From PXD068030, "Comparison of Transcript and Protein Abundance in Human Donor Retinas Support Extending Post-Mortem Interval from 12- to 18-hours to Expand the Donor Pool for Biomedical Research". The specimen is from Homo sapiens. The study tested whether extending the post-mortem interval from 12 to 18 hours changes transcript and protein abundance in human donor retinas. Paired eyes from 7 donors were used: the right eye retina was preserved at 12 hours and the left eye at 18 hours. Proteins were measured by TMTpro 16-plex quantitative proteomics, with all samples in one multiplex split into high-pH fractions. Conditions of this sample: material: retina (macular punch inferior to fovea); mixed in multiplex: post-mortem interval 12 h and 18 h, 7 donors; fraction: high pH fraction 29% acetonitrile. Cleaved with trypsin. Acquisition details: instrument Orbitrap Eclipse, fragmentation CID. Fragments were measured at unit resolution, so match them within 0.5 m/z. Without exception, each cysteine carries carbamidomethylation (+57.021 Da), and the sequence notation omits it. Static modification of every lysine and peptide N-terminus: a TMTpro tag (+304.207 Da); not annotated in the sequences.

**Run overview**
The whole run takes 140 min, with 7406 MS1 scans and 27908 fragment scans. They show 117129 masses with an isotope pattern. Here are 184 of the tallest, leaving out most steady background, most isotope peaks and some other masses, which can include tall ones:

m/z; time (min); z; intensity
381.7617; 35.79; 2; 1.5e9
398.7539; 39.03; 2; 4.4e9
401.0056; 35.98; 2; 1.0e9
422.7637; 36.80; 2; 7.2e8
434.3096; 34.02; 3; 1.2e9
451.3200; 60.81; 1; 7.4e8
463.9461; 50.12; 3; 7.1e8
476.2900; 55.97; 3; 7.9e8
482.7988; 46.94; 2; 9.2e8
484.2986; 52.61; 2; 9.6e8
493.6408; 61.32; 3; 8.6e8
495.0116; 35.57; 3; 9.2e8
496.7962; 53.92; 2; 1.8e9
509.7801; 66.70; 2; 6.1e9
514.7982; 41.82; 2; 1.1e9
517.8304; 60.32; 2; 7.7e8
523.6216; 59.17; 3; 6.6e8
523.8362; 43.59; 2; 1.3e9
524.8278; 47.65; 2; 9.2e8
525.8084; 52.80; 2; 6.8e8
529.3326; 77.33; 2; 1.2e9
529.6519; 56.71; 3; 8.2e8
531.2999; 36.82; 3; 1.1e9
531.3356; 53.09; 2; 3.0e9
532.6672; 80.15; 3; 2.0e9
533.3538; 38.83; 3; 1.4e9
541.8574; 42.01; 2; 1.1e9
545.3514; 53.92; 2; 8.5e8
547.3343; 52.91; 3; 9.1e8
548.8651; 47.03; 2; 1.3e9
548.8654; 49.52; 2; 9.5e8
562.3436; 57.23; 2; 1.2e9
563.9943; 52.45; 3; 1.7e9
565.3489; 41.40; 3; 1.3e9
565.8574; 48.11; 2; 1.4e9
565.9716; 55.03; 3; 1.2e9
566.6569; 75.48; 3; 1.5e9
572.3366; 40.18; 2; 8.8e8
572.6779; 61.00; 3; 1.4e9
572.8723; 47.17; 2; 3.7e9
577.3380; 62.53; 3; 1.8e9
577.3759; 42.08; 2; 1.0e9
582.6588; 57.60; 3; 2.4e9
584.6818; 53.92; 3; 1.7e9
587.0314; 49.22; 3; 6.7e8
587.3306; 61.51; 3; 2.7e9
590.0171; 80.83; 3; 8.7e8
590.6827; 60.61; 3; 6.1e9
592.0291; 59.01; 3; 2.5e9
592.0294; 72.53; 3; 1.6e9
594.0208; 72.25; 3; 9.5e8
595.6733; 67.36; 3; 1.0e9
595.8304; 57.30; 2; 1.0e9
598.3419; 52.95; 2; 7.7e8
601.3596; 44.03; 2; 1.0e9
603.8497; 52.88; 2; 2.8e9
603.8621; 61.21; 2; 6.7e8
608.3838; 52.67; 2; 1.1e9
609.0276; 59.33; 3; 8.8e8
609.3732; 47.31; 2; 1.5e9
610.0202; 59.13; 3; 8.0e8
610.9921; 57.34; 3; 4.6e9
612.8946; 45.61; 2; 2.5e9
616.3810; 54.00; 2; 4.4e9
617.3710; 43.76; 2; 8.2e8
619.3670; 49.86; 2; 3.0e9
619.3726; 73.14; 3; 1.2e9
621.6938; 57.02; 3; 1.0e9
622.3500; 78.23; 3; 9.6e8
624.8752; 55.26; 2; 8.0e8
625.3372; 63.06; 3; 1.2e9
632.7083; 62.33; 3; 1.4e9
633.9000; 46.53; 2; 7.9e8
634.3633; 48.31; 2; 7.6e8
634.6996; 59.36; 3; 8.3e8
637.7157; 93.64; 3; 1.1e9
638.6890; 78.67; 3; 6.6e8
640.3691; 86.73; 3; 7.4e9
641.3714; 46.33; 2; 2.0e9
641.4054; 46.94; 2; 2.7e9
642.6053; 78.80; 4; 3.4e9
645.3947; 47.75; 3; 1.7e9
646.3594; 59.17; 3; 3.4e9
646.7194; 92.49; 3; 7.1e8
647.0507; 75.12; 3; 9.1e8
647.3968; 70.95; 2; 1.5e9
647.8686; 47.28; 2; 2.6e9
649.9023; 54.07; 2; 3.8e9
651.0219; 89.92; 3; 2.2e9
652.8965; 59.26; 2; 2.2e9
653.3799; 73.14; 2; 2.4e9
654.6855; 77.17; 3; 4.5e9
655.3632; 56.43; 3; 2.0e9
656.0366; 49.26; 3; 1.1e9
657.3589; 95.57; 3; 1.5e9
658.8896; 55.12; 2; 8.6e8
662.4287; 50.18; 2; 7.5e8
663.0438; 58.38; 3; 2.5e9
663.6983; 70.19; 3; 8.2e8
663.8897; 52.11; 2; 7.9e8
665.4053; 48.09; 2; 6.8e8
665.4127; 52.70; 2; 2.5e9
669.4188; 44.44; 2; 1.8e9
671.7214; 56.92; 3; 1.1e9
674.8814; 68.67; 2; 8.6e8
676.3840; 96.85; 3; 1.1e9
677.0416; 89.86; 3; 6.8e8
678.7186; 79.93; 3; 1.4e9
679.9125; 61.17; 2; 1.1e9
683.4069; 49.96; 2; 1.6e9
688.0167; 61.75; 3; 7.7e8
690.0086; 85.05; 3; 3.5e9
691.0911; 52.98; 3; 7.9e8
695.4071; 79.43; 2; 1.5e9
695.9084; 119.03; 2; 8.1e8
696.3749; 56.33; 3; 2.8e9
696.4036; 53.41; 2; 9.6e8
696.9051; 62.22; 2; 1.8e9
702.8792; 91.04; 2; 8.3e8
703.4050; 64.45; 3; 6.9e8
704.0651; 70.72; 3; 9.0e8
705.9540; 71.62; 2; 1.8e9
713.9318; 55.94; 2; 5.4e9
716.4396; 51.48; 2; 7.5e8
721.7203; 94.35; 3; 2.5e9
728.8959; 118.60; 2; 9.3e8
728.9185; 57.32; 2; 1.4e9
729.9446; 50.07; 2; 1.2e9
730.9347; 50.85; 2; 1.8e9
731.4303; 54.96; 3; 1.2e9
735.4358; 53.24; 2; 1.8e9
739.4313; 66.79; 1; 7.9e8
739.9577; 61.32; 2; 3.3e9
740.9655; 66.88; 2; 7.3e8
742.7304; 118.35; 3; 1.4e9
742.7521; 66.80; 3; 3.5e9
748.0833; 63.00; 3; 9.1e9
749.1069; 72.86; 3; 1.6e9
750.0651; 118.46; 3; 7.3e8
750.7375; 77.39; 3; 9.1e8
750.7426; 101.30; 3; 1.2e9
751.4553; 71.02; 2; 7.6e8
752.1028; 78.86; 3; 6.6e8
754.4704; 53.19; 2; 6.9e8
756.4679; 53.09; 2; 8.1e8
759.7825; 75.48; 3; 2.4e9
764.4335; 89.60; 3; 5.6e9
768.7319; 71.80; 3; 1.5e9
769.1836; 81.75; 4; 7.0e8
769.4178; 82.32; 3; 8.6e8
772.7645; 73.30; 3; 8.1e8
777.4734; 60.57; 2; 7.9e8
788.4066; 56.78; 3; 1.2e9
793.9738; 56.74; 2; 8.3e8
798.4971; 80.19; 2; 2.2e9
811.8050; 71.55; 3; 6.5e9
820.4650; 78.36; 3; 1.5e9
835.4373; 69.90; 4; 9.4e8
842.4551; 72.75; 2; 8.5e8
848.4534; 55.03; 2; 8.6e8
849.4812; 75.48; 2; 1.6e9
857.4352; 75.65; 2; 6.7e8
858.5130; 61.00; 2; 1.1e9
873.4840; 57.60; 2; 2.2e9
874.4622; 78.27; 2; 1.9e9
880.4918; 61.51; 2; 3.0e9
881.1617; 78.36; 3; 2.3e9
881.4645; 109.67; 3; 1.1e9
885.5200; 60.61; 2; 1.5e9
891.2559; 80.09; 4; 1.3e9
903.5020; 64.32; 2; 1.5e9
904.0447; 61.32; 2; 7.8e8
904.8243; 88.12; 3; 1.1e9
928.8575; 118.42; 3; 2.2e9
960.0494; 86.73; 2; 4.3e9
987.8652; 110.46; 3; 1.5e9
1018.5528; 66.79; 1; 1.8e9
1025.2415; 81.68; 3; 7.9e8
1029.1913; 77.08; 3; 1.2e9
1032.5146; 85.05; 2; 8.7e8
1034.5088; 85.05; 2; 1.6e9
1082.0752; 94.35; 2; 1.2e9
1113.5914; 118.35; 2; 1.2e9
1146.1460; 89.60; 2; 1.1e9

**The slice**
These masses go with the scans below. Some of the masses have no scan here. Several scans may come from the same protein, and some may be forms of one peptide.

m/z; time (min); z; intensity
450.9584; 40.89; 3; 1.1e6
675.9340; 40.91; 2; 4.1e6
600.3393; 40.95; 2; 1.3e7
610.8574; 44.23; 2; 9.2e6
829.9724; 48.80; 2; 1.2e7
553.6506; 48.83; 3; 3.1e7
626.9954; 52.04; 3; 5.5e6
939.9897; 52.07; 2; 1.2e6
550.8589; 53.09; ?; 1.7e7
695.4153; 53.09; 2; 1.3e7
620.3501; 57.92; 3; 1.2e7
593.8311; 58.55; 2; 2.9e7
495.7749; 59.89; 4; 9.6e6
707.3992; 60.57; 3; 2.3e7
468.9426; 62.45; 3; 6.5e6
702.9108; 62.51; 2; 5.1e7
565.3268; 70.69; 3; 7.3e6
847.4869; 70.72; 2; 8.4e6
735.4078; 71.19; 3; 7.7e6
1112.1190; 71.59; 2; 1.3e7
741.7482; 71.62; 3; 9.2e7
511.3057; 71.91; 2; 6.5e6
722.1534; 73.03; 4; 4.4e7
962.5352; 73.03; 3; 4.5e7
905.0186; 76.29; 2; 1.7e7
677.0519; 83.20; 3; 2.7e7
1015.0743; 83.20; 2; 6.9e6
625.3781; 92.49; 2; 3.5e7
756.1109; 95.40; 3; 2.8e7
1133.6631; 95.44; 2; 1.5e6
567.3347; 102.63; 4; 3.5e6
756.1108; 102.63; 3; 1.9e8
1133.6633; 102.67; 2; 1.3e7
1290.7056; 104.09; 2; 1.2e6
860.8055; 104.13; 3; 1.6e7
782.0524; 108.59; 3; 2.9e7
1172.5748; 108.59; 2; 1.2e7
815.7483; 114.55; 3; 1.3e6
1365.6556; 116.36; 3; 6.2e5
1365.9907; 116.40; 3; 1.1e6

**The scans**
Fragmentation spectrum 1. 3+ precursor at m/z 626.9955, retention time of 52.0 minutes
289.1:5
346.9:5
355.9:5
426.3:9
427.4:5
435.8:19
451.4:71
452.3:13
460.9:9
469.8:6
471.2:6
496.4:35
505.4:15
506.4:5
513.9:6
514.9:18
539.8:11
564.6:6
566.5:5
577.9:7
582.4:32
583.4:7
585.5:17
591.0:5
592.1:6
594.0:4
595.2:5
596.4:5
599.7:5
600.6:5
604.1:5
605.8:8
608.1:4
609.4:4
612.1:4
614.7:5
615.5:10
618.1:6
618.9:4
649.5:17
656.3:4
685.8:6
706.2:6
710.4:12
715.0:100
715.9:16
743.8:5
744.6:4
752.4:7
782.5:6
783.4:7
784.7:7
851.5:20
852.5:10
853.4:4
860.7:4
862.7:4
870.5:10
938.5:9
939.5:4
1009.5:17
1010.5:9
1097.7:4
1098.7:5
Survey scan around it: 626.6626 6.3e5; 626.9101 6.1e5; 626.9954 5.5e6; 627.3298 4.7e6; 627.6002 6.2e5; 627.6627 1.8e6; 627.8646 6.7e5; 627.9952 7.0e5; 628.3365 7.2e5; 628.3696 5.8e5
Proposed sequence: GGFGEVSACQMK
Certainty: almost certain, 99%
Protein: Rhodopsin kinase GRK1 (GRK1, Q15835)
Annotated peaks:
| m/z | ion |
|---|---|
| 426.3 | b(6)++ |
| 435.8 | y(4)++ |
| 451.4 | y(1) |
| 452.3 | y(1) iso1 |
| 460.9 | b(7)-H2O++ |
| 469.8 | b(7)++ |
| 471.2 | y(5)++ |
| 496.4 | b(8)-H2O++ |
| 505.4 | b(8)++ |
| 514.9 | y(6)++ |
| 582.4 | y(2) |
| 583.4 | y(2) iso1 |
| 585.5 | b(9)++ |
| 649.5 | b(10)++ |
| 710.4 | y(3) |
| 715.0 | b(11)++ |
| 752.4 | b(5) |
| 851.5 | b(6) |
| 870.5 | y(4) |
| 938.5 | b(7) |
| 939.5 | b(7) iso1 |
| 1009.5 | b(8) |
| 1010.5 | b(8) iso1 |

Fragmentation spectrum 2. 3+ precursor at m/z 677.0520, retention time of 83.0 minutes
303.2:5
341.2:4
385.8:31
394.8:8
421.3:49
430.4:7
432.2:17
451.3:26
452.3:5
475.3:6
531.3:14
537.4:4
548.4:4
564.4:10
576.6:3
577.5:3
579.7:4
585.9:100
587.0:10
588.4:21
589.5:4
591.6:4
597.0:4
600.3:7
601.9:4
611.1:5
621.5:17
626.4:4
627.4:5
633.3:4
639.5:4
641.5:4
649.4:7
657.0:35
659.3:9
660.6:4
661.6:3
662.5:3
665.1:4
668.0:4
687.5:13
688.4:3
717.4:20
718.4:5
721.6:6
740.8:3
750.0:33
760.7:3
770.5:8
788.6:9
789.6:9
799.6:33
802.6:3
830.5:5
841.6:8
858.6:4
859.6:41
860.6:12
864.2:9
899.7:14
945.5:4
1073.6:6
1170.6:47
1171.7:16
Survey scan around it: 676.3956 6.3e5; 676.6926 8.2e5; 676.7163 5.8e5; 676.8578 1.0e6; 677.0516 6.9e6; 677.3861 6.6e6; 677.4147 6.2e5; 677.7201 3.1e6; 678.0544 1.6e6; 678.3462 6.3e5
Proposed sequence: VALVTAPQDLWVEAGR
Certainty: almost certain, 99%
Protein: Retinal guanylyl cyclase 1 (GUCY2D, Q02846)
Annotated peaks:
| m/z | ion |
|---|---|
| 303.2 | y(3) |
| 394.8 | b(5)++ |
| 432.2 | y(4) |
| 475.3 | b(2) |
| 531.3 | y(5) |
| 537.4 | y(9)++ |
| 585.9 | y(10)++ |
| 588.4 | b(3) |
| 589.5 | b(3) iso1 |
| 621.5 | y(11)++ |
| 657.0 | b(10)++ |
| 687.5 | b(4) |
| 688.4 | b(4) iso1 |
| 717.4 | y(6) |
| 718.4 | y(6) iso1 |
| 721.6 | y(13)++ |
| 750.0 | b(11)++ |
| 770.5 | b(5)-H2O |
| 788.6 | b(5) |
| 799.6 | b(12)++ |
| 830.5 | y(7) |
| 841.6 | b(6)-H2O |
| 859.6 | b(6) |
| 860.6 | b(6) iso1 |
| 864.2 | b(13)++ |
| 899.7 | b(14)++ |
| 945.5 | y(8) |
| 1073.6 | y(9) |
| 1170.6 | y(10) |
| 1171.7 | y(10) iso1 |

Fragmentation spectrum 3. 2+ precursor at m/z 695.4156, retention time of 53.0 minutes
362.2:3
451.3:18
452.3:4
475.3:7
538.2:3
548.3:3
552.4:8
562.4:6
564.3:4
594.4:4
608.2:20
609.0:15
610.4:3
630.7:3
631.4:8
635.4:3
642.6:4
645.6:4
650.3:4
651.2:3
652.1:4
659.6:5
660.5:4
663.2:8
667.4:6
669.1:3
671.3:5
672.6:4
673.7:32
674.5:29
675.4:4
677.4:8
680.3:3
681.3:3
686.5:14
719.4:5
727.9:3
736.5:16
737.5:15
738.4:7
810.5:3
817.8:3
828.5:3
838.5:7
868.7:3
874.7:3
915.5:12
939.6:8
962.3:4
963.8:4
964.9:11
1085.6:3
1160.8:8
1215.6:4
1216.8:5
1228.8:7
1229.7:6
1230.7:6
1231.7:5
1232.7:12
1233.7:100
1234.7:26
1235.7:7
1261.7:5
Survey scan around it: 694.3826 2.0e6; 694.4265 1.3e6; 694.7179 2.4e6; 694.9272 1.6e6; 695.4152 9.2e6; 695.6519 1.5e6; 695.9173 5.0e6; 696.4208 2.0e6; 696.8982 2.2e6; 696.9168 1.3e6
Proposed sequence: GLSEFTK
Certainty: about even, 45%
Runners-up: GISEFTK, about even, 45%
I/L variants: identical fragment masses.
Protein: Protein POF1B (POF1B, Q8WVV4) (or a close relative)
Annotated peaks for the leading candidate:
| m/z | ion |
|---|---|
| 362.2 | b(1) |
| 451.3 | y(1) |
| 452.3 | y(1) iso1 |
| 475.3 | b(2) |
| 552.4 | y(2) |
| 562.4 | b(3) |
| 681.3 | y(3)-H2O |
| 686.5 | parent-H2O++ |
| 828.5 | y(4) |
| 838.5 | b(5) |
| 915.5 | y(5) |
| 939.6 | b(6) |

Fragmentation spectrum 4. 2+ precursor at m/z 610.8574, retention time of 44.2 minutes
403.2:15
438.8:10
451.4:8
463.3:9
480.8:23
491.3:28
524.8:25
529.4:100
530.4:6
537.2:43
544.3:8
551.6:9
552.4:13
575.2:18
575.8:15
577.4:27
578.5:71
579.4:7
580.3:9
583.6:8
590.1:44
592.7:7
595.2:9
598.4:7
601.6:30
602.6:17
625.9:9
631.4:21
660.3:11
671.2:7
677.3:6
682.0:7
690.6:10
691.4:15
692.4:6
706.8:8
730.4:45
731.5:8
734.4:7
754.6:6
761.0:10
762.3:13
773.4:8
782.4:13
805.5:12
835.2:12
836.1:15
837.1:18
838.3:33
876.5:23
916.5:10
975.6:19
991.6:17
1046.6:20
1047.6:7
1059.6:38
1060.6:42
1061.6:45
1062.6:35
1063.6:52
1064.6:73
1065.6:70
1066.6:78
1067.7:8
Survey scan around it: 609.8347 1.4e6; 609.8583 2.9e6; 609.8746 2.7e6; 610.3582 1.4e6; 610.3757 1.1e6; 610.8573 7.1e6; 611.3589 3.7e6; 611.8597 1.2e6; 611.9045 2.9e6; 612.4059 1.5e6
Proposed sequence: WVSGAAVAR
Certainty: almost certain, 99%
Protein: Retinal guanylyl cyclase 1 (GUCY2D, Q02846)
Annotated peaks:
| m/z | ion |
|---|---|
| 463.3 | a(1) |
| 491.3 | b(1) |
| 544.3 | y(6) |
| 601.6 | parent-H2O++ |
| 631.4 | y(7) |
| 677.3 | b(3) |
| 730.4 | y(8) |
| 731.5 | y(8) iso1 |
| 734.4 | b(4) |
| 805.5 | b(5) |
| 876.5 | b(6) |
| 975.6 | b(7) |
| 1046.6 | b(8) |
| 1047.6 | b(8) iso1 |

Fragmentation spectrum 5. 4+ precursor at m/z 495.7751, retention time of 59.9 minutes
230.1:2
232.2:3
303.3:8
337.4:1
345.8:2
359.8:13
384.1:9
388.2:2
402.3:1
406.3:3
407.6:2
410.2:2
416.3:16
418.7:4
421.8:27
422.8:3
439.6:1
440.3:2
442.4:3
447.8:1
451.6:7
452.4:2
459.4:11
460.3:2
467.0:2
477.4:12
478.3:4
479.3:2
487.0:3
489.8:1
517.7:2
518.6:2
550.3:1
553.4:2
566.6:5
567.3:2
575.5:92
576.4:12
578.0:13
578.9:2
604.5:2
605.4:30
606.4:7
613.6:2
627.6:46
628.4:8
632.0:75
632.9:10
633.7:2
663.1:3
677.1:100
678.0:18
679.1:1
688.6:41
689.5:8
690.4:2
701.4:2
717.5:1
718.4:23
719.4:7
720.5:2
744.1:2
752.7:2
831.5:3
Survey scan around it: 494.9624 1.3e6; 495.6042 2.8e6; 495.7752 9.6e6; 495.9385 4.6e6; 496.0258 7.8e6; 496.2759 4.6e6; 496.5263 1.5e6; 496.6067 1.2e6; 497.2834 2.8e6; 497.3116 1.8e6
Proposed sequence: TAQIICGLEHLHQR
Certainty: almost certain, 99%
Protein: Rhodopsin kinase GRK1 (GRK1, Q15835)
Annotated peaks:
| m/z | ion |
|---|---|
| 303.3 | y(2) |
| 345.8 | y(5)++ |
| 359.8 | b(4)++ |
| 384.1 | y(9)+++ |
| 406.3 | b(1) |
| 421.8 | y(10)+++ |
| 440.3 | y(3) |
| 459.4 | b(2)-H2O or y(11)+++ |
| 467.0 | y(7)++ |
| 477.4 | b(2) |
| 478.3 | b(2) iso1 |
| 575.5 | y(9)++ |
| 605.4 | b(3) |
| 606.4 | b(3) iso1 |
| 632.0 | y(10)++ |
| 688.6 | y(11)++ |
| 718.4 | b(4) |
| 719.4 | b(4) iso1 |
| 831.5 | b(5) |

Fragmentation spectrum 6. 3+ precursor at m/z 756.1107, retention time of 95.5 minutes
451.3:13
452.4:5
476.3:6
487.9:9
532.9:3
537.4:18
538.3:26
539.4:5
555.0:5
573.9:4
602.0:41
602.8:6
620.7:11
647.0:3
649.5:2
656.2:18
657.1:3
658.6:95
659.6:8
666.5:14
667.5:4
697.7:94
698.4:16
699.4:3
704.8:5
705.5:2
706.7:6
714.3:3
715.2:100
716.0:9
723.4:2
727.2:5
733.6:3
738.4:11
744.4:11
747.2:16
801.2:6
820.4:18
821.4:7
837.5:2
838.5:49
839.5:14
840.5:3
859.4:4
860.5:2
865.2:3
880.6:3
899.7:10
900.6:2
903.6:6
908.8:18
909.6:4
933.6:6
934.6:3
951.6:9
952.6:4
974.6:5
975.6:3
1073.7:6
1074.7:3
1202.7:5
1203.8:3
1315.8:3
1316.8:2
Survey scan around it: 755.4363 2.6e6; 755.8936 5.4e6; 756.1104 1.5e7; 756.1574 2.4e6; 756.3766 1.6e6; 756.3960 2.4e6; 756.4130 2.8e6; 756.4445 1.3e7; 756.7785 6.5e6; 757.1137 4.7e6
Proposed sequence: ISDLGLAVELLDGQSK
Certainty: almost certain, 99%
Protein: Rhodopsin kinase GRK1 (GRK1, Q15835)
Annotated peaks:
| m/z | ion |
|---|---|
| 451.3 | y(1) |
| 452.4 | y(1) iso1 |
| 476.3 | y(6)++ |
| 487.9 | b(7)++ |
| 532.9 | y(7)++ |
| 537.4 | b(8)++ |
| 538.3 | y(2) |
| 539.4 | y(2) iso1 |
| 602.0 | b(9)++ |
| 647.0 | y(9)++ |
| 658.6 | b(10)++ |
| 666.5 | y(3) |
| 667.5 | y(3) iso1 |
| 715.2 | b(11)++ |
| 723.4 | y(4) |
| 733.6 | b(4) |
| 801.2 | b(13)++ |
| 820.4 | y(5)-H2O |
| 838.5 | y(5) |
| 839.5 | y(5) iso1 |
| 899.7 | b(15)-H2O++ |
| 903.6 | b(6) |
| 908.8 | b(15)++ |
| 933.6 | y(6)-H2O |
| 951.6 | y(6) |
| 952.6 | y(6) iso1 |
| 974.6 | b(7) |
| 975.6 | b(7) iso1 |
| 1073.7 | b(8) |
| 1074.7 | b(8) iso1 |
| 1202.7 | b(9) |
| 1203.8 | b(9) iso1 |
| 1315.8 | b(10) |
| 1316.8 | b(10) iso1 |

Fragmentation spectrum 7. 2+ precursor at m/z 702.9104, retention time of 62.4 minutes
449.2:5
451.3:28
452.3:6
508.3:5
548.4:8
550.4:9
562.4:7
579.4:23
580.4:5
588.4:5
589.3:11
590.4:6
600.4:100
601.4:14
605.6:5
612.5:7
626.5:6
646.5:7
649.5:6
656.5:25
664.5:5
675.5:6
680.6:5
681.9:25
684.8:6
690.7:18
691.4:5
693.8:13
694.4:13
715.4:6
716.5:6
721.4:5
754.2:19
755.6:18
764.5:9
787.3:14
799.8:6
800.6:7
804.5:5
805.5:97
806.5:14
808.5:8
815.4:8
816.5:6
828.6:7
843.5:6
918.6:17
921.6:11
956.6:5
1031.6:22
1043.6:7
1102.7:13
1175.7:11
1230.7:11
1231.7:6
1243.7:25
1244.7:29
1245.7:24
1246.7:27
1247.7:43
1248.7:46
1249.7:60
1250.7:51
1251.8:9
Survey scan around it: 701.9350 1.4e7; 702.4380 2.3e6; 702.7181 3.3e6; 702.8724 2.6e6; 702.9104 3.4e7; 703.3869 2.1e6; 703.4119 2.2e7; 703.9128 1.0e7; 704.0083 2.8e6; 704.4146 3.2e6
Proposed sequence: GSLQDLLAQR
Certainty: almost certain, 99%
Protein: Retinal guanylyl cyclase 1 (GUCY2D, Q02846)
Annotated peaks:
| m/z | ion |
|---|---|
| 449.2 | b(2) |
| 562.4 | b(3) |
| 600.4 | y(5) |
| 601.4 | y(5) iso1 |
| 693.8 | parent-H2O++ |
| 715.4 | y(6) |
| 805.5 | b(5) |
| 806.5 | b(5) iso1 |
| 843.5 | y(7) |
| 918.6 | b(6) |
| 956.6 | y(8) |
| 1031.6 | b(7) |
| 1043.6 | y(9) |
| 1102.7 | b(8) |
| 1230.7 | b(9) |
| 1231.7 | b(9) iso1 |

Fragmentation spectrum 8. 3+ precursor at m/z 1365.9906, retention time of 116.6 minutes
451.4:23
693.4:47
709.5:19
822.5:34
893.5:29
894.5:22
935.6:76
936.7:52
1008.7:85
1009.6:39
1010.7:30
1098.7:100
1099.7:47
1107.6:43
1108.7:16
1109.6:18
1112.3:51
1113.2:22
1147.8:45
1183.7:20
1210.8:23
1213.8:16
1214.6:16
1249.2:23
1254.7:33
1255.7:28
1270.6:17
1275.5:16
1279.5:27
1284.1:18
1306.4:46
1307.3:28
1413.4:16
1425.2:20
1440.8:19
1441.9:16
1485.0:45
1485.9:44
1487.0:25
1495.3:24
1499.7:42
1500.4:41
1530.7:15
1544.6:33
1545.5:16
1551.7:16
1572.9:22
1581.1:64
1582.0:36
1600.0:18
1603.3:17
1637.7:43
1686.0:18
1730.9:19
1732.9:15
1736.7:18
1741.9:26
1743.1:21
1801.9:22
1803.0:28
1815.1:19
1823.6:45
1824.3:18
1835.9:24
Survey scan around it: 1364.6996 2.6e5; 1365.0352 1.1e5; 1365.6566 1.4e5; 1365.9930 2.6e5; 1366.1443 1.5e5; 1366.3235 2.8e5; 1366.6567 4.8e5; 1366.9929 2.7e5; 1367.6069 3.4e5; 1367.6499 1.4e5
Proposed sequence: YQILLYN[Deamidated]GDVDMACNFMGDEWFVDSLNQK with an M+1 precursor
Certainty: highly likely, 85%
Protein: Lysosomal protective protein (CTSA, P10619)
Annotated peaks:
| m/z | ion |
|---|---|
| 451.4 | y(1) |
| 693.4 | y(3) |
| 709.5 | b(3) |
| 822.5 | b(4) |
| 893.5 | y(5) |
| 935.6 | b(5) |
| 936.7 | b(5) iso1 |
| 1008.7 | y(6) |
| 1009.6 | y(6) iso1 |
| 1098.7 | b(6) |
| 1099.7 | b(6) iso1 |
| 1107.6 | y(7) |
| 1108.7 | y(7) iso1 |
| 1112.3 | b(16)++ |
| 1147.8 | y(16)++ |
| 1213.8 | b(7) |
| 1254.7 | y(8) |
| 1255.7 | y(8) iso1 |
| 1270.6 | b(8) |
| 1306.4 | y(19)++ |
| 1413.4 | y(21)++ |
| 1440.8 | y(9) |
| 1485.0 | b(10) |
| 1485.9 | b(10) iso1 |
| 1544.6 | b(23)++ |
| 1581.1 | y(24)++ |
| 1730.9 | b(12) |
| 1741.9 | y(12) |
| 1743.1 | y(12) iso1 |
| 1801.9 | b(13) |
| 1803.0 | b(13) iso1 |

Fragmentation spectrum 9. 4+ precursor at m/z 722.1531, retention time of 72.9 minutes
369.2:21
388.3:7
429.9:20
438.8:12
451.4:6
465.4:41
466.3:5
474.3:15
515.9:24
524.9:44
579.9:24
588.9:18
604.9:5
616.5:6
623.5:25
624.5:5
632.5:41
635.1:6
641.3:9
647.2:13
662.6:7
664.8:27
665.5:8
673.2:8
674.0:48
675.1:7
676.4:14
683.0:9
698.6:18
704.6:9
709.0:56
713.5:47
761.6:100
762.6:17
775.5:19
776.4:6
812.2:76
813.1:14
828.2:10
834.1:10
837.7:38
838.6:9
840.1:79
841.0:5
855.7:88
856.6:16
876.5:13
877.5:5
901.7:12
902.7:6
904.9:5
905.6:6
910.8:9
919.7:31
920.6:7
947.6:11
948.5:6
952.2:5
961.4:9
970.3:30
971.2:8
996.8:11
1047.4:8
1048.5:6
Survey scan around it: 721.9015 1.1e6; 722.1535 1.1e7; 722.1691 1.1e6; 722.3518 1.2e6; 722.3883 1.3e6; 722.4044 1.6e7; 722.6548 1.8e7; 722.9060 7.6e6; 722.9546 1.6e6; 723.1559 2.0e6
Proposed sequence: EIEVTATQSTPSFLFEKPPR
Certainty: almost certain, 99%
Protein: Isoform 3 of Microtubule-associated protein 4 (MAP4, P27816-3)
Annotated peaks:
| m/z | ion |
|---|---|
| 369.2 | y(3) |
| 647.2 | y(14)+++ |
| 674.0 | b(10)-H2O++ |
| 676.4 | b(3) |
| 683.0 | b(10)++ |
| 704.6 | y(16)+++ |
| 761.6 | y(10)++ |
| 775.5 | b(4) |
| 776.4 | b(4) iso1 |
| 812.2 | y(11)++ |
| 855.7 | y(12)++ |
| 876.5 | b(5) |
| 877.5 | b(5) iso1 |
| 904.9 | b(14)++ |
| 919.7 | y(13)++ |
| 947.6 | b(6) |
| 948.5 | b(6) iso1 |
| 970.3 | y(14)++ |

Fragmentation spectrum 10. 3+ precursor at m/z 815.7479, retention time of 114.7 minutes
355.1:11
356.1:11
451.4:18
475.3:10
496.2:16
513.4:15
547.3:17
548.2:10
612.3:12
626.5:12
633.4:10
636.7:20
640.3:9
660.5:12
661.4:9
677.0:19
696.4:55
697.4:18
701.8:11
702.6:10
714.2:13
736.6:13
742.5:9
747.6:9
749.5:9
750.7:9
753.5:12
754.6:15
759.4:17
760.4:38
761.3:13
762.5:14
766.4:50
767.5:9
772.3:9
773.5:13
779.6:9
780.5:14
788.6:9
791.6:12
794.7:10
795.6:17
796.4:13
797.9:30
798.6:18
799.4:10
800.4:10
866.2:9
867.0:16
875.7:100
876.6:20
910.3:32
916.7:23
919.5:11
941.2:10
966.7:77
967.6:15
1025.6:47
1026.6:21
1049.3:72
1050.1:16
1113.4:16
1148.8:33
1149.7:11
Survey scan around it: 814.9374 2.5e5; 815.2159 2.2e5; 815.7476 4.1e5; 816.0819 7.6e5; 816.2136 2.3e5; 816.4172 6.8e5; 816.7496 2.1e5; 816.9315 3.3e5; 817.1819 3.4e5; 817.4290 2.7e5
Proposed sequence: AVTGYNDPETGNIISLFQAM
Certainty: highly likely, 90%
Protein: Desmoplakin (DSP, P15924)
Annotated peaks:
| m/z | ion |
|---|---|
| 475.3 | b(2) |
| 496.2 | y(4) |
| 633.4 | b(4) |
| 677.0 | b(10)++ |
| 696.4 | y(6) |
| 697.4 | y(6) iso1 |
| 762.5 | b(12)++ |
| 875.7 | b(14)++ |
| 910.3 | b(6) or b(15)-H2O++ |
| 966.7 | b(16)-H2O++ |
| 1025.6 | b(7) |
| 1026.6 | b(7) iso1 |
| 1049.3 | b(17)++ |
| 1113.4 | b(18)++ |
| 1148.8 | b(19)++ |

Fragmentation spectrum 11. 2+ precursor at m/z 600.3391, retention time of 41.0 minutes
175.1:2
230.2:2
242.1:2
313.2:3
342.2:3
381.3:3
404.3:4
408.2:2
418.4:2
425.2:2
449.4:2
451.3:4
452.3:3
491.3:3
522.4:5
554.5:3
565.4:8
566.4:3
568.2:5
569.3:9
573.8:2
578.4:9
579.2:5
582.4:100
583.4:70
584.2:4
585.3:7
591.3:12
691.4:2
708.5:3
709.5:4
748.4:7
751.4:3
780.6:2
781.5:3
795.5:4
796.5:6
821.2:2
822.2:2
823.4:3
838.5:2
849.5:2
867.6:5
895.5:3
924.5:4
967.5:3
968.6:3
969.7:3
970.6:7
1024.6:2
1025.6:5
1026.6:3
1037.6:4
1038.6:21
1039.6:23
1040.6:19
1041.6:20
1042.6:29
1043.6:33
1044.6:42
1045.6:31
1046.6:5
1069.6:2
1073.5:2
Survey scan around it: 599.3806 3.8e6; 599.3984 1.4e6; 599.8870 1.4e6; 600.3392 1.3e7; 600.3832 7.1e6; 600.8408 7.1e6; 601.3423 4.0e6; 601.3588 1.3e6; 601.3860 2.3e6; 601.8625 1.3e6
Proposed sequence: GSFLSAGTR
Certainty: highly likely, 90%
Protein: Retinal guanylyl cyclase 1 (GUCY2D, Q02846)
Annotated peaks:
| m/z | ion |
|---|---|
| 175.1 | y(1) |
| 404.3 | y(4) |
| 449.4 | b(2) |
| 491.3 | y(5) |
| 578.4 | b(3)-H2O |
| 579.2 | b(3)-H2O iso1 |
| 591.3 | parent-H2O++ |
| 691.4 | b(4)-H2O |
| 709.5 | b(4) |
| 751.4 | y(7) |
| 796.5 | b(5) |
| 838.5 | y(8) |
| 849.5 | b(6)-H2O |
| 867.6 | b(6) |
| 924.5 | b(7) |
| 1025.6 | b(8) |
| 1026.6 | b(8) iso1 |

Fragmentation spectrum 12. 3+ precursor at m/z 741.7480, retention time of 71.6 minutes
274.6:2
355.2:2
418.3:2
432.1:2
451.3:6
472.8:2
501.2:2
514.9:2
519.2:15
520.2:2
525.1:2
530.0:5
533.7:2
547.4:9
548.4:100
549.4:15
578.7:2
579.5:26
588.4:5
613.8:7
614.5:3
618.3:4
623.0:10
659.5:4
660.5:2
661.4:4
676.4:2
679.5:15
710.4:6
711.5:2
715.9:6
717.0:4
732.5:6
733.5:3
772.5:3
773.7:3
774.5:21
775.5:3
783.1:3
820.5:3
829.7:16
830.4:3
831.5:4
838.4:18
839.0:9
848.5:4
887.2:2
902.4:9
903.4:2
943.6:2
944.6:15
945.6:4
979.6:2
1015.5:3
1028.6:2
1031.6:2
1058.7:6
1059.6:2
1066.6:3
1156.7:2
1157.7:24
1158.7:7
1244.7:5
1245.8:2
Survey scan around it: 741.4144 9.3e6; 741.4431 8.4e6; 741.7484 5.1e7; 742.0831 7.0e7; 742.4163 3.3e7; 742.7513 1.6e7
Proposed sequence: LNEIGLNVSMDGQPK
Certainty: almost certain, 99%
Protein: Isoform 3 of Microtubule-associated protein 4 (MAP4, P27816-3)
Annotated peaks:
| m/z | ion |
|---|---|
| 418.3 | b(1) |
| 451.3 | y(1) |
| 530.0 | b(7)++ |
| 548.4 | y(2) |
| 549.4 | y(2) iso1 |
| 579.5 | b(8)++ |
| 623.0 | b(9)++ |
| 659.5 | y(3)-NH3 |
| 660.5 | y(3)-NH3 iso1 |
| 661.4 | b(3) |
| 679.5 | b(10)-H2O++ |
| 774.5 | b(4) |
| 775.5 | b(4) iso1 |
| 829.7 | b(13)-H2O++ |
| 838.4 | b(13)++ |
| 848.5 | y(5) |
| 944.6 | b(6) |
| 945.6 | b(6) iso1 |
| 1058.7 | b(7) |
| 1059.6 | b(7) iso1 |
| 1066.6 | y(7) |
| 1157.7 | b(8) |
| 1158.7 | b(8) iso1 |
| 1244.7 | b(9) |
| 1245.8 | b(9) iso1 |

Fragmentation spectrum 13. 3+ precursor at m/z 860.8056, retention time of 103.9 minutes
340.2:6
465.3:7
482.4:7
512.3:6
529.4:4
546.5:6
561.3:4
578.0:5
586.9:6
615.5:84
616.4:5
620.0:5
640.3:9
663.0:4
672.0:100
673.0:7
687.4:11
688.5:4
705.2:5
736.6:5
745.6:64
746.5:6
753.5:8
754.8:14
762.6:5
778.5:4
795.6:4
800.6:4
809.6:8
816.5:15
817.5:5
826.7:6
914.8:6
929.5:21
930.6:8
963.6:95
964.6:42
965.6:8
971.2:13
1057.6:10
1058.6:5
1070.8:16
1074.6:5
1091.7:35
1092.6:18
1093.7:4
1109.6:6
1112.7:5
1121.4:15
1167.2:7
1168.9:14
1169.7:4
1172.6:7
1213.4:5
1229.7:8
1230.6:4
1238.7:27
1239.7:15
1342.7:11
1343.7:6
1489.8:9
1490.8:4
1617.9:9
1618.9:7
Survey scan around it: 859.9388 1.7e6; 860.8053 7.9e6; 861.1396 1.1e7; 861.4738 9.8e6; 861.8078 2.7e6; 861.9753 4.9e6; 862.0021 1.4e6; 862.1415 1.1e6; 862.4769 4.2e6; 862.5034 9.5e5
Proposed sequence: EGPVEIQDGLFQPLLQATLAH
Certainty: almost certain, 99%
Protein: Rhodopsin kinase GRK1 (GRK1, Q15835)
Annotated peaks:
| m/z | ion |
|---|---|
| 340.2 | y(3) |
| 482.4 | y(9)++ |
| 512.3 | y(5) |
| 546.5 | y(10)++ |
| 615.5 | b(9)++ |
| 620.0 | y(11)++ |
| 640.3 | y(6) |
| 663.0 | b(10)-H2O++ |
| 672.0 | b(10)++ |
| 687.4 | b(4) |
| 688.5 | b(4) iso1 |
| 705.2 | y(13)++ |
| 745.6 | b(11)++ |
| 762.6 | y(14)++ |
| 800.6 | b(12)-H2O++ |
| 809.6 | b(12)++ |
| 816.5 | b(5) |
| 826.7 | y(15)++ |
| 929.5 | b(6) |
| 930.6 | b(6) iso1 |
| 963.6 | y(9) |
| 964.6 | y(9) iso1 |
| 971.2 | b(15)++ |
| 1057.6 | b(7) |
| 1058.6 | b(7) iso1 |
| 1070.8 | b(17)++ |
| 1091.7 | y(10) |
| 1092.6 | y(10) iso1 |
| 1121.4 | b(18)++ |
| 1168.9 | b(19)-H2O++ |
| 1172.6 | b(8) |
| 1213.4 | b(20)++ |
| 1229.7 | b(9) |
| 1230.6 | b(9) iso1 |
| 1238.7 | y(11) |
| 1239.7 | y(11) iso1 |
| 1342.7 | b(10) |
| 1343.7 | b(10) iso1 |
| 1489.8 | b(11) |
| 1490.8 | b(11) iso1 |
| 1617.9 | b(12) |
| 1618.9 | b(12) iso1 |

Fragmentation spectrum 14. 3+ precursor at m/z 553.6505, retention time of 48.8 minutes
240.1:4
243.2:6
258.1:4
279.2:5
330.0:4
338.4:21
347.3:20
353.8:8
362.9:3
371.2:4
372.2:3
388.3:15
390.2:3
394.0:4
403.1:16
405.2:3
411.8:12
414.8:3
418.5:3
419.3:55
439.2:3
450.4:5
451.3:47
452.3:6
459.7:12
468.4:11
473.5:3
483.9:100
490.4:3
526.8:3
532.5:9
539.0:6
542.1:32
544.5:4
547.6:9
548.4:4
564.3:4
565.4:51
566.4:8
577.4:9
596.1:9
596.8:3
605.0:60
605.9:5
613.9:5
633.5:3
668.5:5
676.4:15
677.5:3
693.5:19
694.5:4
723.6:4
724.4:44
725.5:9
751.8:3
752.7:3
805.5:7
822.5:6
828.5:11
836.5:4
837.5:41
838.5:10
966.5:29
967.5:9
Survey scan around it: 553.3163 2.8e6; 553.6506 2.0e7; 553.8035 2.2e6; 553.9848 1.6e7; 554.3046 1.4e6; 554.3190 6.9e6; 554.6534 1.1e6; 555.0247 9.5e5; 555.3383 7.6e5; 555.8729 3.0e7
Proposed sequence: NASFLEQNK
Certainty: almost certain, 99%
Protein: Isoform 3 of Microtubule-associated protein 4 (MAP4, P27816-3)
Annotated peaks:
| m/z | ion |
|---|---|
| 347.3 | y(3)++ |
| 362.9 | b(4)++ |
| 411.8 | y(4)++ |
| 419.3 | b(5)++ or b(1) |
| 451.3 | y(1) |
| 452.3 | y(1) iso1 |
| 468.4 | y(5)++ |
| 483.9 | b(6)++ |
| 490.4 | b(2) |
| 542.1 | y(6)++ |
| 565.4 | y(2) |
| 566.4 | y(2) iso1 |
| 577.4 | b(3) |
| 605.0 | b(8)++ |
| 676.4 | y(3)-NH3 |
| 677.5 | y(3)-NH3 iso1 |
| 693.5 | y(3) |
| 694.5 | y(3) iso1 |
| 724.4 | b(4) |
| 725.5 | b(4) iso1 |
| 805.5 | y(4)-NH3 |
| 822.5 | y(4) |
| 837.5 | b(5) |
| 838.5 | b(5) iso1 |
| 966.5 | b(6) |
| 967.5 | b(6) iso1 |

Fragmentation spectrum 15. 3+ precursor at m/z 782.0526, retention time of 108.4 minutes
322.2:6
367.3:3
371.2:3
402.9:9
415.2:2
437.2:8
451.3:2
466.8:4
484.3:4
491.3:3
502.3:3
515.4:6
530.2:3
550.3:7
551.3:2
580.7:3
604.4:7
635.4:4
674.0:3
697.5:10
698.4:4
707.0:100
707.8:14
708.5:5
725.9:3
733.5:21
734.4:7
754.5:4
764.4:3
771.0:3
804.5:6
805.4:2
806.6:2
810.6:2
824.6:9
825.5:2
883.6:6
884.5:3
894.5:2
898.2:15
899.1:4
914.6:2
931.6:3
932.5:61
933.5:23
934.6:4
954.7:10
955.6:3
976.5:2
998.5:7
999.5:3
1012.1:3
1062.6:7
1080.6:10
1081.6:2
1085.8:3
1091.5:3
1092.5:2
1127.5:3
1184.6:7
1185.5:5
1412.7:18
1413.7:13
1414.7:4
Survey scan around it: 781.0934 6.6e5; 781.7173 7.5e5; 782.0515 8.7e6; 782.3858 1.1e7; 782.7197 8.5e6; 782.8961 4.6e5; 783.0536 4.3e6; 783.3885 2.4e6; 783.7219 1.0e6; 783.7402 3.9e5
Proposed sequence: WLEAQPMGEDWFLDFR
Certainty: almost certain, 99%
Protein: Rhodopsin kinase GRK1 (GRK1, Q15835)
Annotated peaks:
| m/z | ion |
|---|---|
| 322.2 | y(2) |
| 402.9 | b(4)++ |
| 437.2 | y(3) |
| 491.3 | b(1) |
| 550.3 | y(4) |
| 551.3 | y(4) iso1 |
| 604.4 | b(2) |
| 674.0 | b(9)++ |
| 697.5 | y(5) |
| 698.4 | y(5) iso1 |
| 707.0 | y(11)++ |
| 733.5 | b(3) |
| 734.4 | b(3) iso1 |
| 771.0 | y(12)++ |
| 804.5 | b(4) |
| 805.4 | b(4) iso1 |
| 806.6 | y(13)++ |
| 824.6 | b(11)++ |
| 883.6 | y(6) |
| 884.5 | y(6) iso1 |
| 898.2 | b(12)++ |
| 914.6 | b(5)-H2O |
| 932.5 | b(5) |
| 933.5 | b(5) iso1 |
| 954.7 | b(13)++ |
| 998.5 | y(7) |
| 999.5 | y(7) iso1 |
| 1012.1 | b(14)++ |
| 1127.5 | y(8) |
| 1184.6 | y(9) |
| 1185.5 | y(9) iso1 |
| 1412.7 | y(11) |
| 1413.7 | y(11) iso1 |

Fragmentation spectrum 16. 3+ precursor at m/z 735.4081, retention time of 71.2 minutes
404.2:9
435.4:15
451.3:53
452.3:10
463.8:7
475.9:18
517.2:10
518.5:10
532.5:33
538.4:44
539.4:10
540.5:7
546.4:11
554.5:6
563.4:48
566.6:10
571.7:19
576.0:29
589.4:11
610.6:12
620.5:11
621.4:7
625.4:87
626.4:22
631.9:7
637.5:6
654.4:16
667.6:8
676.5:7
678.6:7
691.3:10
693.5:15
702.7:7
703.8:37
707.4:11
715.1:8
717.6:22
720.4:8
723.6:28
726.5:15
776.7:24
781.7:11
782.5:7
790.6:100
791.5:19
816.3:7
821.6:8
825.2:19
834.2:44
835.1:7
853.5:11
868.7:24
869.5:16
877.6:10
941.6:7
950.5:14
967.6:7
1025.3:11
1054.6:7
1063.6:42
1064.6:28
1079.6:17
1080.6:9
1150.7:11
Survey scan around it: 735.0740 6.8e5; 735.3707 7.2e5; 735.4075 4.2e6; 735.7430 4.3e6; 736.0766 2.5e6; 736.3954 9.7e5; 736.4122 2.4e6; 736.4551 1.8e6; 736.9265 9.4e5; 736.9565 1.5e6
Proposed sequence: GALFQEISSNDISSK
Certainty: almost certain, 99%
Protein: DNA repair endonuclease XPF (ERCC4, Q92889)
Annotated peaks:
| m/z | ion |
|---|---|
| 451.3 | y(1) |
| 452.3 | y(1) iso1 |
| 532.5 | b(7)++ |
| 538.4 | y(2) |
| 539.4 | y(2) iso1 |
| 546.4 | b(3) |
| 571.7 | y(8)++ |
| 576.0 | b(8)++ |
| 610.6 | b(9)-H2O++ |
| 625.4 | y(3) |
| 626.4 | y(3) iso1 |
| 667.6 | b(10)-H2O++ |
| 676.5 | b(10)++ |
| 693.5 | b(4) |
| 720.4 | y(4)-H2O |
| 781.7 | b(12)-H2O++ |
| 790.6 | b(12)++ |
| 821.6 | b(5) |
| 834.2 | b(13)++ |
| 853.5 | y(5) |
| 868.7 | b(14)-H2O++ |
| 877.6 | b(14)++ or y(13)-H2O++ |
| 950.5 | b(6) |
| 967.6 | y(6) |
| 1054.6 | y(7) |
| 1063.6 | b(7) |
| 1064.6 | b(7) iso1 |
| 1150.7 | b(8) |

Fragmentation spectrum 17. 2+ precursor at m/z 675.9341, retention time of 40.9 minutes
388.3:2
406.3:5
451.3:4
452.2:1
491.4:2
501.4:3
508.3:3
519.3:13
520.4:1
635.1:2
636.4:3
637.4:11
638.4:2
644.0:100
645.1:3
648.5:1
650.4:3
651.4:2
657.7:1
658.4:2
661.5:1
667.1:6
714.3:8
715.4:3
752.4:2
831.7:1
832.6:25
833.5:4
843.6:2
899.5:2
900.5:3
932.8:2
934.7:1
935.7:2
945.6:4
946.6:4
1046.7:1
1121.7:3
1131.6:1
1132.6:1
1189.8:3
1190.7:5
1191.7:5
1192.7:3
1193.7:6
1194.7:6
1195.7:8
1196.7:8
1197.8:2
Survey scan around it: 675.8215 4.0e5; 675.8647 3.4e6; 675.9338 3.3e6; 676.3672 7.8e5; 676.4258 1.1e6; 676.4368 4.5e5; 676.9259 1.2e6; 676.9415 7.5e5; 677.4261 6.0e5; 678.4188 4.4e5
Proposed sequence: TIPVQGK
Certainty: almost certain, 98%
Protein: Isoform 3 of Microtubule-associated protein 4 (MAP4, P27816-3)
Annotated peaks:
| m/z | ion |
|---|---|
| 406.3 | b(1) |
| 451.3 | y(1) |
| 452.2 | y(1) iso1 |
| 501.4 | b(2)-H2O |
| 508.3 | y(2) |
| 519.3 | b(2) |
| 520.4 | b(2) iso1 |
| 636.4 | y(3) |
| 667.1 | parent-H2O++ |
| 715.4 | b(4) |
| 832.6 | y(5) |
| 833.5 | y(5) iso1 |
| 843.6 | b(5) |
| 900.5 | b(6) |
| 945.6 | y(6) |

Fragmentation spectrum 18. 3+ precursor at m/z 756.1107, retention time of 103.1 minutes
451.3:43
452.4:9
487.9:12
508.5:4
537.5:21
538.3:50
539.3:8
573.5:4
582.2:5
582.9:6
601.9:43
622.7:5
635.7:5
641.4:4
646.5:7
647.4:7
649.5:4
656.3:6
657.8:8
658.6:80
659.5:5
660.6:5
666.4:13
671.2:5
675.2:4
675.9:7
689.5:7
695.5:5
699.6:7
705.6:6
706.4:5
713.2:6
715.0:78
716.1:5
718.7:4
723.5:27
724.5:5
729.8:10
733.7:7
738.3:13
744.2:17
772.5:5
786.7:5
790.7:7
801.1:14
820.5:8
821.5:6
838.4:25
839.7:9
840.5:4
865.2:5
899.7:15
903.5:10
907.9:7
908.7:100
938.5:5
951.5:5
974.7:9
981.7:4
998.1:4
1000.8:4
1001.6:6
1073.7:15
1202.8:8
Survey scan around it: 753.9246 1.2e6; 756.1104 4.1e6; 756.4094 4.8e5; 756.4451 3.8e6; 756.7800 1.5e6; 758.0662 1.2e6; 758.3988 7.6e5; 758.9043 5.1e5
Same precursor as scan 6, but 8 min later. Shared peaks include scan 6's b(13)++, b(15)++, y(1), y(2), y(3), y(4), y(5) and y(6).
Proposed sequence: ISDLGLAVELLDGQSK
Certainty: almost certain, 99%
Protein: Rhodopsin kinase GRK1 (GRK1, Q15835)
Annotated peaks:
| m/z | ion |
|---|---|
| 451.3 | y(1) |
| 452.4 | y(1) iso1 |
| 487.9 | b(7)++ |
| 537.5 | b(8)++ |
| 538.3 | y(2) |
| 539.3 | y(2) iso1 |
| 601.9 | b(9)++ |
| 658.6 | b(10)++ |
| 666.4 | y(3) |
| 715.0 | b(11)++ |
| 723.5 | y(4) |
| 724.5 | y(4) iso1 |
| 801.1 | b(13)++ |
| 820.5 | y(5)-H2O |
| 838.4 | y(5) |
| 899.7 | b(15)-H2O++ |
| 903.5 | b(6) |
| 908.7 | b(15)++ |
| 951.5 | y(6) |
| 974.7 | b(7) |
| 1073.7 | b(8) |
| 1202.8 | b(9) |

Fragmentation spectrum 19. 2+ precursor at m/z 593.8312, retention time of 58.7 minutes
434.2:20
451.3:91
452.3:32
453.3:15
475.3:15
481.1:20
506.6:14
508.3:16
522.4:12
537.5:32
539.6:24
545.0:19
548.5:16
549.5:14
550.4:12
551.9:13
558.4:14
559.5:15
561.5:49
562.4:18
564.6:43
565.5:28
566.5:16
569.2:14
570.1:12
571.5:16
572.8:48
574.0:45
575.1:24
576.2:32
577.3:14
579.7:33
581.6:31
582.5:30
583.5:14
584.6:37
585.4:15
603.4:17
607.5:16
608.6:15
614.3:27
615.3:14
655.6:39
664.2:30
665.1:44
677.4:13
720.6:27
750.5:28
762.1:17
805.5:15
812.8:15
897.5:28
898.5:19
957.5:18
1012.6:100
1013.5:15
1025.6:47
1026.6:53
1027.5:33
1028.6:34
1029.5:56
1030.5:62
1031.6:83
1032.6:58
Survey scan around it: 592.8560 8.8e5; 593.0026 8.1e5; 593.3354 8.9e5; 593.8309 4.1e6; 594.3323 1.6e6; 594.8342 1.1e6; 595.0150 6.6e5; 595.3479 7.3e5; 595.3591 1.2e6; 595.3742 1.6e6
Proposed sequence: GIQFFDR
Certainty: highly likely, 90%
Protein: Sodium-driven chloride bicarbonate exchanger (SLC4A10, Q6U841) (or a close relative)
Annotated peaks:
| m/z | ion |
|---|---|
| 475.3 | b(2) |
| 603.4 | b(3) |
| 750.5 | b(4) |
| 897.5 | b(5) |
| 898.5 | b(5) iso1 |
| 1012.6 | b(6) |
| 1013.5 | b(6) iso1 |

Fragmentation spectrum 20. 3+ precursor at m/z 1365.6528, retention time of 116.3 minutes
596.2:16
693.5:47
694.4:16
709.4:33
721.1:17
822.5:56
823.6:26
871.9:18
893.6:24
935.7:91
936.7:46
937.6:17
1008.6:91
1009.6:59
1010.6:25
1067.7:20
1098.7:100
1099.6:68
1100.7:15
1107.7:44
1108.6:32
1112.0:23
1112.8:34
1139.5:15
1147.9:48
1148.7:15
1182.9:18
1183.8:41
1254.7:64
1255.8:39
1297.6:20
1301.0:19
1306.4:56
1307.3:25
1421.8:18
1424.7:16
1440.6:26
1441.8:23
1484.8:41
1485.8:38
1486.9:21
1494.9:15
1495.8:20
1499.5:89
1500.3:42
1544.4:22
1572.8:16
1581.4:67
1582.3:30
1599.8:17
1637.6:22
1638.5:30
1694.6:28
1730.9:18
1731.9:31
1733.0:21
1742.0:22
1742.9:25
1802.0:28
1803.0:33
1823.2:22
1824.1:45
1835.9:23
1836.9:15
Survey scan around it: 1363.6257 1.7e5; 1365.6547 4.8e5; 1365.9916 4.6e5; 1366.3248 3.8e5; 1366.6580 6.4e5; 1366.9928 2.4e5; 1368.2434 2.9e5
Proposed sequence: YQILLYN[Deamidated]GDVDMACNFMGDEWFVDSLNQK
Certainty: highly likely, 85%
Protein: Lysosomal protective protein (CTSA, P10619)
Annotated peaks:
| m/z | ion |
|---|---|
| 596.2 | b(2) |
| 693.5 | y(3) |
| 694.4 | y(3) iso1 |
| 709.4 | b(3) |
| 721.1 | y(9)++ |
| 822.5 | b(4) |
| 823.6 | b(4) iso1 |
| 871.9 | y(12)++ |
| 893.6 | y(5) |
| 935.7 | b(5) |
| 936.7 | b(5) iso1 |
| 1008.6 | y(6) |
| 1009.6 | y(6) iso1 |
| 1067.7 | y(15)++ |
| 1098.7 | b(6) |
| 1099.6 | b(6) iso1 |
| 1107.7 | y(7) |
| 1108.6 | y(7) iso1 |
| 1112.0 | b(16)++ |
| 1147.9 | y(16)++ |
| 1182.9 | y(17)++ |
| 1254.7 | y(8) |
| 1255.8 | y(8) iso1 |
| 1306.4 | y(19)++ |
| 1484.8 | b(10) |
| 1485.8 | b(10) iso1 |
| 1494.9 | b(22)++ |
| 1499.5 | y(23)++ |
| 1544.4 | b(23)++ |
| 1599.8 | b(11) |
| 1637.6 | y(25)++ |
| 1730.9 | b(12) |
| 1742.0 | y(12) |
| 1742.9 | y(12) iso1 |
| 1802.0 | b(13) |
| 1803.0 | b(13) iso1 |
| 1823.2 | b(28)++ |

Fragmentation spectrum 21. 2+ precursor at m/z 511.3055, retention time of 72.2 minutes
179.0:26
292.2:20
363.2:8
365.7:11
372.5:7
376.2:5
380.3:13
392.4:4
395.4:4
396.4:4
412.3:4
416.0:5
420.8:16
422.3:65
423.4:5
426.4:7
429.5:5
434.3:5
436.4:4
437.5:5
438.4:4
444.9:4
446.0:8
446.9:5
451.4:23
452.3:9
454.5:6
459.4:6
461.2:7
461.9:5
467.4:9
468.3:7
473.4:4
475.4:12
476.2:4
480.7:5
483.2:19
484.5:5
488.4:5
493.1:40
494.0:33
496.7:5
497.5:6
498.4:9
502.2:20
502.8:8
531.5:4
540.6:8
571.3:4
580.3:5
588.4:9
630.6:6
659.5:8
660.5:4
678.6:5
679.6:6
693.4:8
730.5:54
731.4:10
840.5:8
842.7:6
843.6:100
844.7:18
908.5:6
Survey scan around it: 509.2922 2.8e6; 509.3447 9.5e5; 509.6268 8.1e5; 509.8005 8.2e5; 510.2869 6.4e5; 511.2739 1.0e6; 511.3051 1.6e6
Proposed sequence: GLIAAIC
Certainty: highly likely, 90%
Runners-up: GILAAIC, less likely, 10%
I/L variants: identical fragment masses.
Protein: Parkinson disease protein 7 (PARK7, Q99497) (or a close relative)
Annotated peaks for the leading candidate:
| m/z | ion |
|---|---|
| 179.0 | y(1) |
| 292.2 | y(2) |
| 363.2 | y(3) |
| 434.3 | y(4) |
| 475.4 | b(2) |
| 502.2 | parent-H2O++ |
| 588.4 | b(3) |
| 659.5 | b(4) |
| 730.5 | b(5) |
| 731.4 | b(5) iso1 |
| 843.6 | b(6) |
| 844.7 | b(6) iso1 |

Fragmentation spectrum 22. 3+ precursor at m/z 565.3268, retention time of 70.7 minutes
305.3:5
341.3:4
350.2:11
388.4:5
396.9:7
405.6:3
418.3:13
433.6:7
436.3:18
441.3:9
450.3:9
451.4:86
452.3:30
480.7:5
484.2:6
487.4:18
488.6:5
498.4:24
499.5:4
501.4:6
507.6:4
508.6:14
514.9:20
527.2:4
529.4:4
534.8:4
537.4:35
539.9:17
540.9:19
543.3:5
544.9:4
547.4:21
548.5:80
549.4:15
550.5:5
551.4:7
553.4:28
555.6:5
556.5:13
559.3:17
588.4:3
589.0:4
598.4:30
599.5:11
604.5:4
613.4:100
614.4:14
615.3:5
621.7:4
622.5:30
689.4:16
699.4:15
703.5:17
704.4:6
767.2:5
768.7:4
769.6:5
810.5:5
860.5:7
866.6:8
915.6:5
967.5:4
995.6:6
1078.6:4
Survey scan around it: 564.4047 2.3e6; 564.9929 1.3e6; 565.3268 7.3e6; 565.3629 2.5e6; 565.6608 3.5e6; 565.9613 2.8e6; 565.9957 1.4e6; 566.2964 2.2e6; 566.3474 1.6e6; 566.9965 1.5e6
Proposed sequence: GLIDYETFK
Certainty: almost certain, 99%
Protein: Desmoplakin (DSP, P15924)
Annotated peaks:
| m/z | ion |
|---|---|
| 350.2 | y(3)++ |
| 451.4 | y(1) |
| 452.3 | y(1) iso1 |
| 487.4 | y(5)-H2O++ |
| 498.4 | b(6)++ |
| 539.9 | b(7)-H2O++ |
| 548.5 | b(7)++ |
| 559.3 | parent-H2O+++ |
| 588.4 | b(3) |
| 598.4 | y(2) |
| 599.5 | y(2) iso1 |
| 613.4 | b(8)-H2O++ |
| 622.5 | b(8)++ |
| 699.4 | y(3) |
| 703.5 | b(4) |
| 704.4 | b(4) iso1 |
| 866.6 | b(5) |
| 995.6 | b(6) |
| 1078.6 | b(7)-H2O |

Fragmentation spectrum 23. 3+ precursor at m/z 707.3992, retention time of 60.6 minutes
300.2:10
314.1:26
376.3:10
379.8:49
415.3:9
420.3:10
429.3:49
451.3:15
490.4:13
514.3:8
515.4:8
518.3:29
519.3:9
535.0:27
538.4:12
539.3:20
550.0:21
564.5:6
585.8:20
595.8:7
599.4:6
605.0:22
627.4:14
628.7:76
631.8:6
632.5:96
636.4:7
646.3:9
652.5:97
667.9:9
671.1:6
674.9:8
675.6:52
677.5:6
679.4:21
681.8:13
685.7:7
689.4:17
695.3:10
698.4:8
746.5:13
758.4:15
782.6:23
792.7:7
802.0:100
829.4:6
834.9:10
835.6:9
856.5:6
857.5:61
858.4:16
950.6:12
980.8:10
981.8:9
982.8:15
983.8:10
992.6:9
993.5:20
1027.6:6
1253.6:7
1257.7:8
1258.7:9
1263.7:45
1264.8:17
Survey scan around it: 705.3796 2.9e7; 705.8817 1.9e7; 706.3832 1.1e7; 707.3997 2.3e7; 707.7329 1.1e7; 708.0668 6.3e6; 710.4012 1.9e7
Proposed sequence: GAGHMVPTDKPLAAF
Certainty: highly likely, 85%
Protein: Lysosomal protective protein (CTSA, P10619)
Annotated peaks:
| m/z | ion |
|---|---|
| 314.1 | b(4)++ |
| 379.8 | b(5)++ |
| 415.3 | b(2)-H2O |
| 429.3 | b(6)++ |
| 490.4 | b(3) |
| 518.3 | y(5) |
| 519.3 | y(5) iso1 |
| 585.8 | b(9)++ |
| 627.4 | b(4) |
| 628.7 | b(13)+++ |
| 632.5 | y(9)++ |
| 652.5 | b(14)+++ |
| 681.8 | y(10)++ |
| 758.4 | b(5) |
| 802.0 | b(10)++ |
| 829.4 | a(6) |
| 857.5 | b(6) |
| 858.4 | b(6) iso1 |
| 950.6 | y(6) |
| 1263.7 | y(9) |
| 1264.8 | y(9) iso1 |

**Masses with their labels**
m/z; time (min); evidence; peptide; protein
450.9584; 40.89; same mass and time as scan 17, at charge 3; TIPVQGK; MAP4
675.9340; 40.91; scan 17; TIPVQGK; MAP4
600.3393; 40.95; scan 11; GSFLSAGTR; GUCY2D
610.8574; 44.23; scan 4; WVSGAAVAR; GUCY2D
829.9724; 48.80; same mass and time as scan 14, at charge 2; NASFLEQNK; MAP4
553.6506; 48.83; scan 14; NASFLEQNK; MAP4
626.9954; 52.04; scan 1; GGFGEVSACQMK; GRK1
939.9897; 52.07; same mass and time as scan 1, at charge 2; GGFGEVSACQMK; GRK1
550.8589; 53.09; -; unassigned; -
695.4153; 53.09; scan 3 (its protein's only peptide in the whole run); GLSEFTK (I or L uncertain); POF1B (or a close relative) (rests on one peptide)
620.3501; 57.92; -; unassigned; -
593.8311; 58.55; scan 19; GIQFFDR; SLC4A10 (or a close relative)
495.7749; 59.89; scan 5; TAQIICGLEHLHQR; GRK1
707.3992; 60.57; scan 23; GAGHMVPTDKPLAAF; CTSA
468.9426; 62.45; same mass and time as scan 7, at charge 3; GSLQDLLAQR; GUCY2D
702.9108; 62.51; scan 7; GSLQDLLAQR; GUCY2D
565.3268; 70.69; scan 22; GLIDYETFK; DSP
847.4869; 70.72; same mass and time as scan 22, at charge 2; GLIDYETFK; DSP
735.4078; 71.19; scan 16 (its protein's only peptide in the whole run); GALFQEISSNDISSK; ERCC4 (rests on one peptide)
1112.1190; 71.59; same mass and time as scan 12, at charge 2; LNEIGLNVSMDGQPK; MAP4
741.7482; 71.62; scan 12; LNEIGLNVSMDGQPK; MAP4
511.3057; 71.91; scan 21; GLIAAIC; PARK7 (or a close relative)
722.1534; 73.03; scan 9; EIEVTATQSTPSFLFEKPPR; MAP4
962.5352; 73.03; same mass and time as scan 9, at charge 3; EIEVTATQSTPSFLFEKPPR; MAP4
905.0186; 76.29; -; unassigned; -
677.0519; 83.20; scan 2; VALVTAPQDLWVEAGR; GUCY2D
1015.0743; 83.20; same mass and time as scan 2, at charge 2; VALVTAPQDLWVEAGR; GUCY2D
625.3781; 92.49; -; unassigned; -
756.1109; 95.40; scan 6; ISDLGLAVELLDGQSK; GRK1
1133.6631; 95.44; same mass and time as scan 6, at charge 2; ISDLGLAVELLDGQSK; GRK1
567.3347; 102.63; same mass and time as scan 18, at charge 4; ISDLGLAVELLDGQSK; GRK1
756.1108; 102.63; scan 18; ISDLGLAVELLDGQSK; GRK1
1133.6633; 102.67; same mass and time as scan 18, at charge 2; ISDLGLAVELLDGQSK; GRK1
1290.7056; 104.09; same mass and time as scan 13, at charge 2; EGPVEIQDGLFQPLLQATLAH; GRK1
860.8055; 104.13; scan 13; EGPVEIQDGLFQPLLQATLAH; GRK1
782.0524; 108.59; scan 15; WLEAQPMGEDWFLDFR; GRK1
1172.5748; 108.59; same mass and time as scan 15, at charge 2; WLEAQPMGEDWFLDFR; GRK1
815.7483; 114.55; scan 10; AVTGYNDPETGNIISLFQAM; DSP
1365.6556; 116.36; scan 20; YQILLYN[Deamidated]GDVDMACNFMGDEWFVDSLNQK; CTSA
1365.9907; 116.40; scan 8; YQILLYN[Deamidated]GDVDMACNFMGDEWFVDSLNQK with an M+1 precursor; CTSA

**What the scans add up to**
- Scans 1, 5, 6, 13, 15 and 18: 5 peptides of Rhodopsin kinase GRK1 (GRK1, Q15835). These scans cover residues 136-156, 179-194, 199-210, 298-311 and 333-348 of its 563 residues.
- Scans 2, 4, 7 and 11: 4 peptides of Retinal guanylyl cyclase 1 (GUCY2D, Q02846). These scans cover residues 184-199, 372-380, 425-433 and 625-634 of its 1103 residues.
- Scans 8, 20 and 23: 2 peptides of Lysosomal protective protein (CTSA, P10619). These scans cover residues 390-418 and 454-468 of its 480 residues.
- Scans 9, 12, 14 and 17: 4 peptides of Isoform 3 of Microtubule-associated protein 4 (MAP4, P27816-3). These scans cover residues 48-62, 68-76, 142-148 and 469-488 of its 539 residues.
- Scans 10 and 22: 2 peptides of Desmoplakin (DSP, P15924). These scans cover residues 2335-2354 and 2486-2494 of its 2871 residues.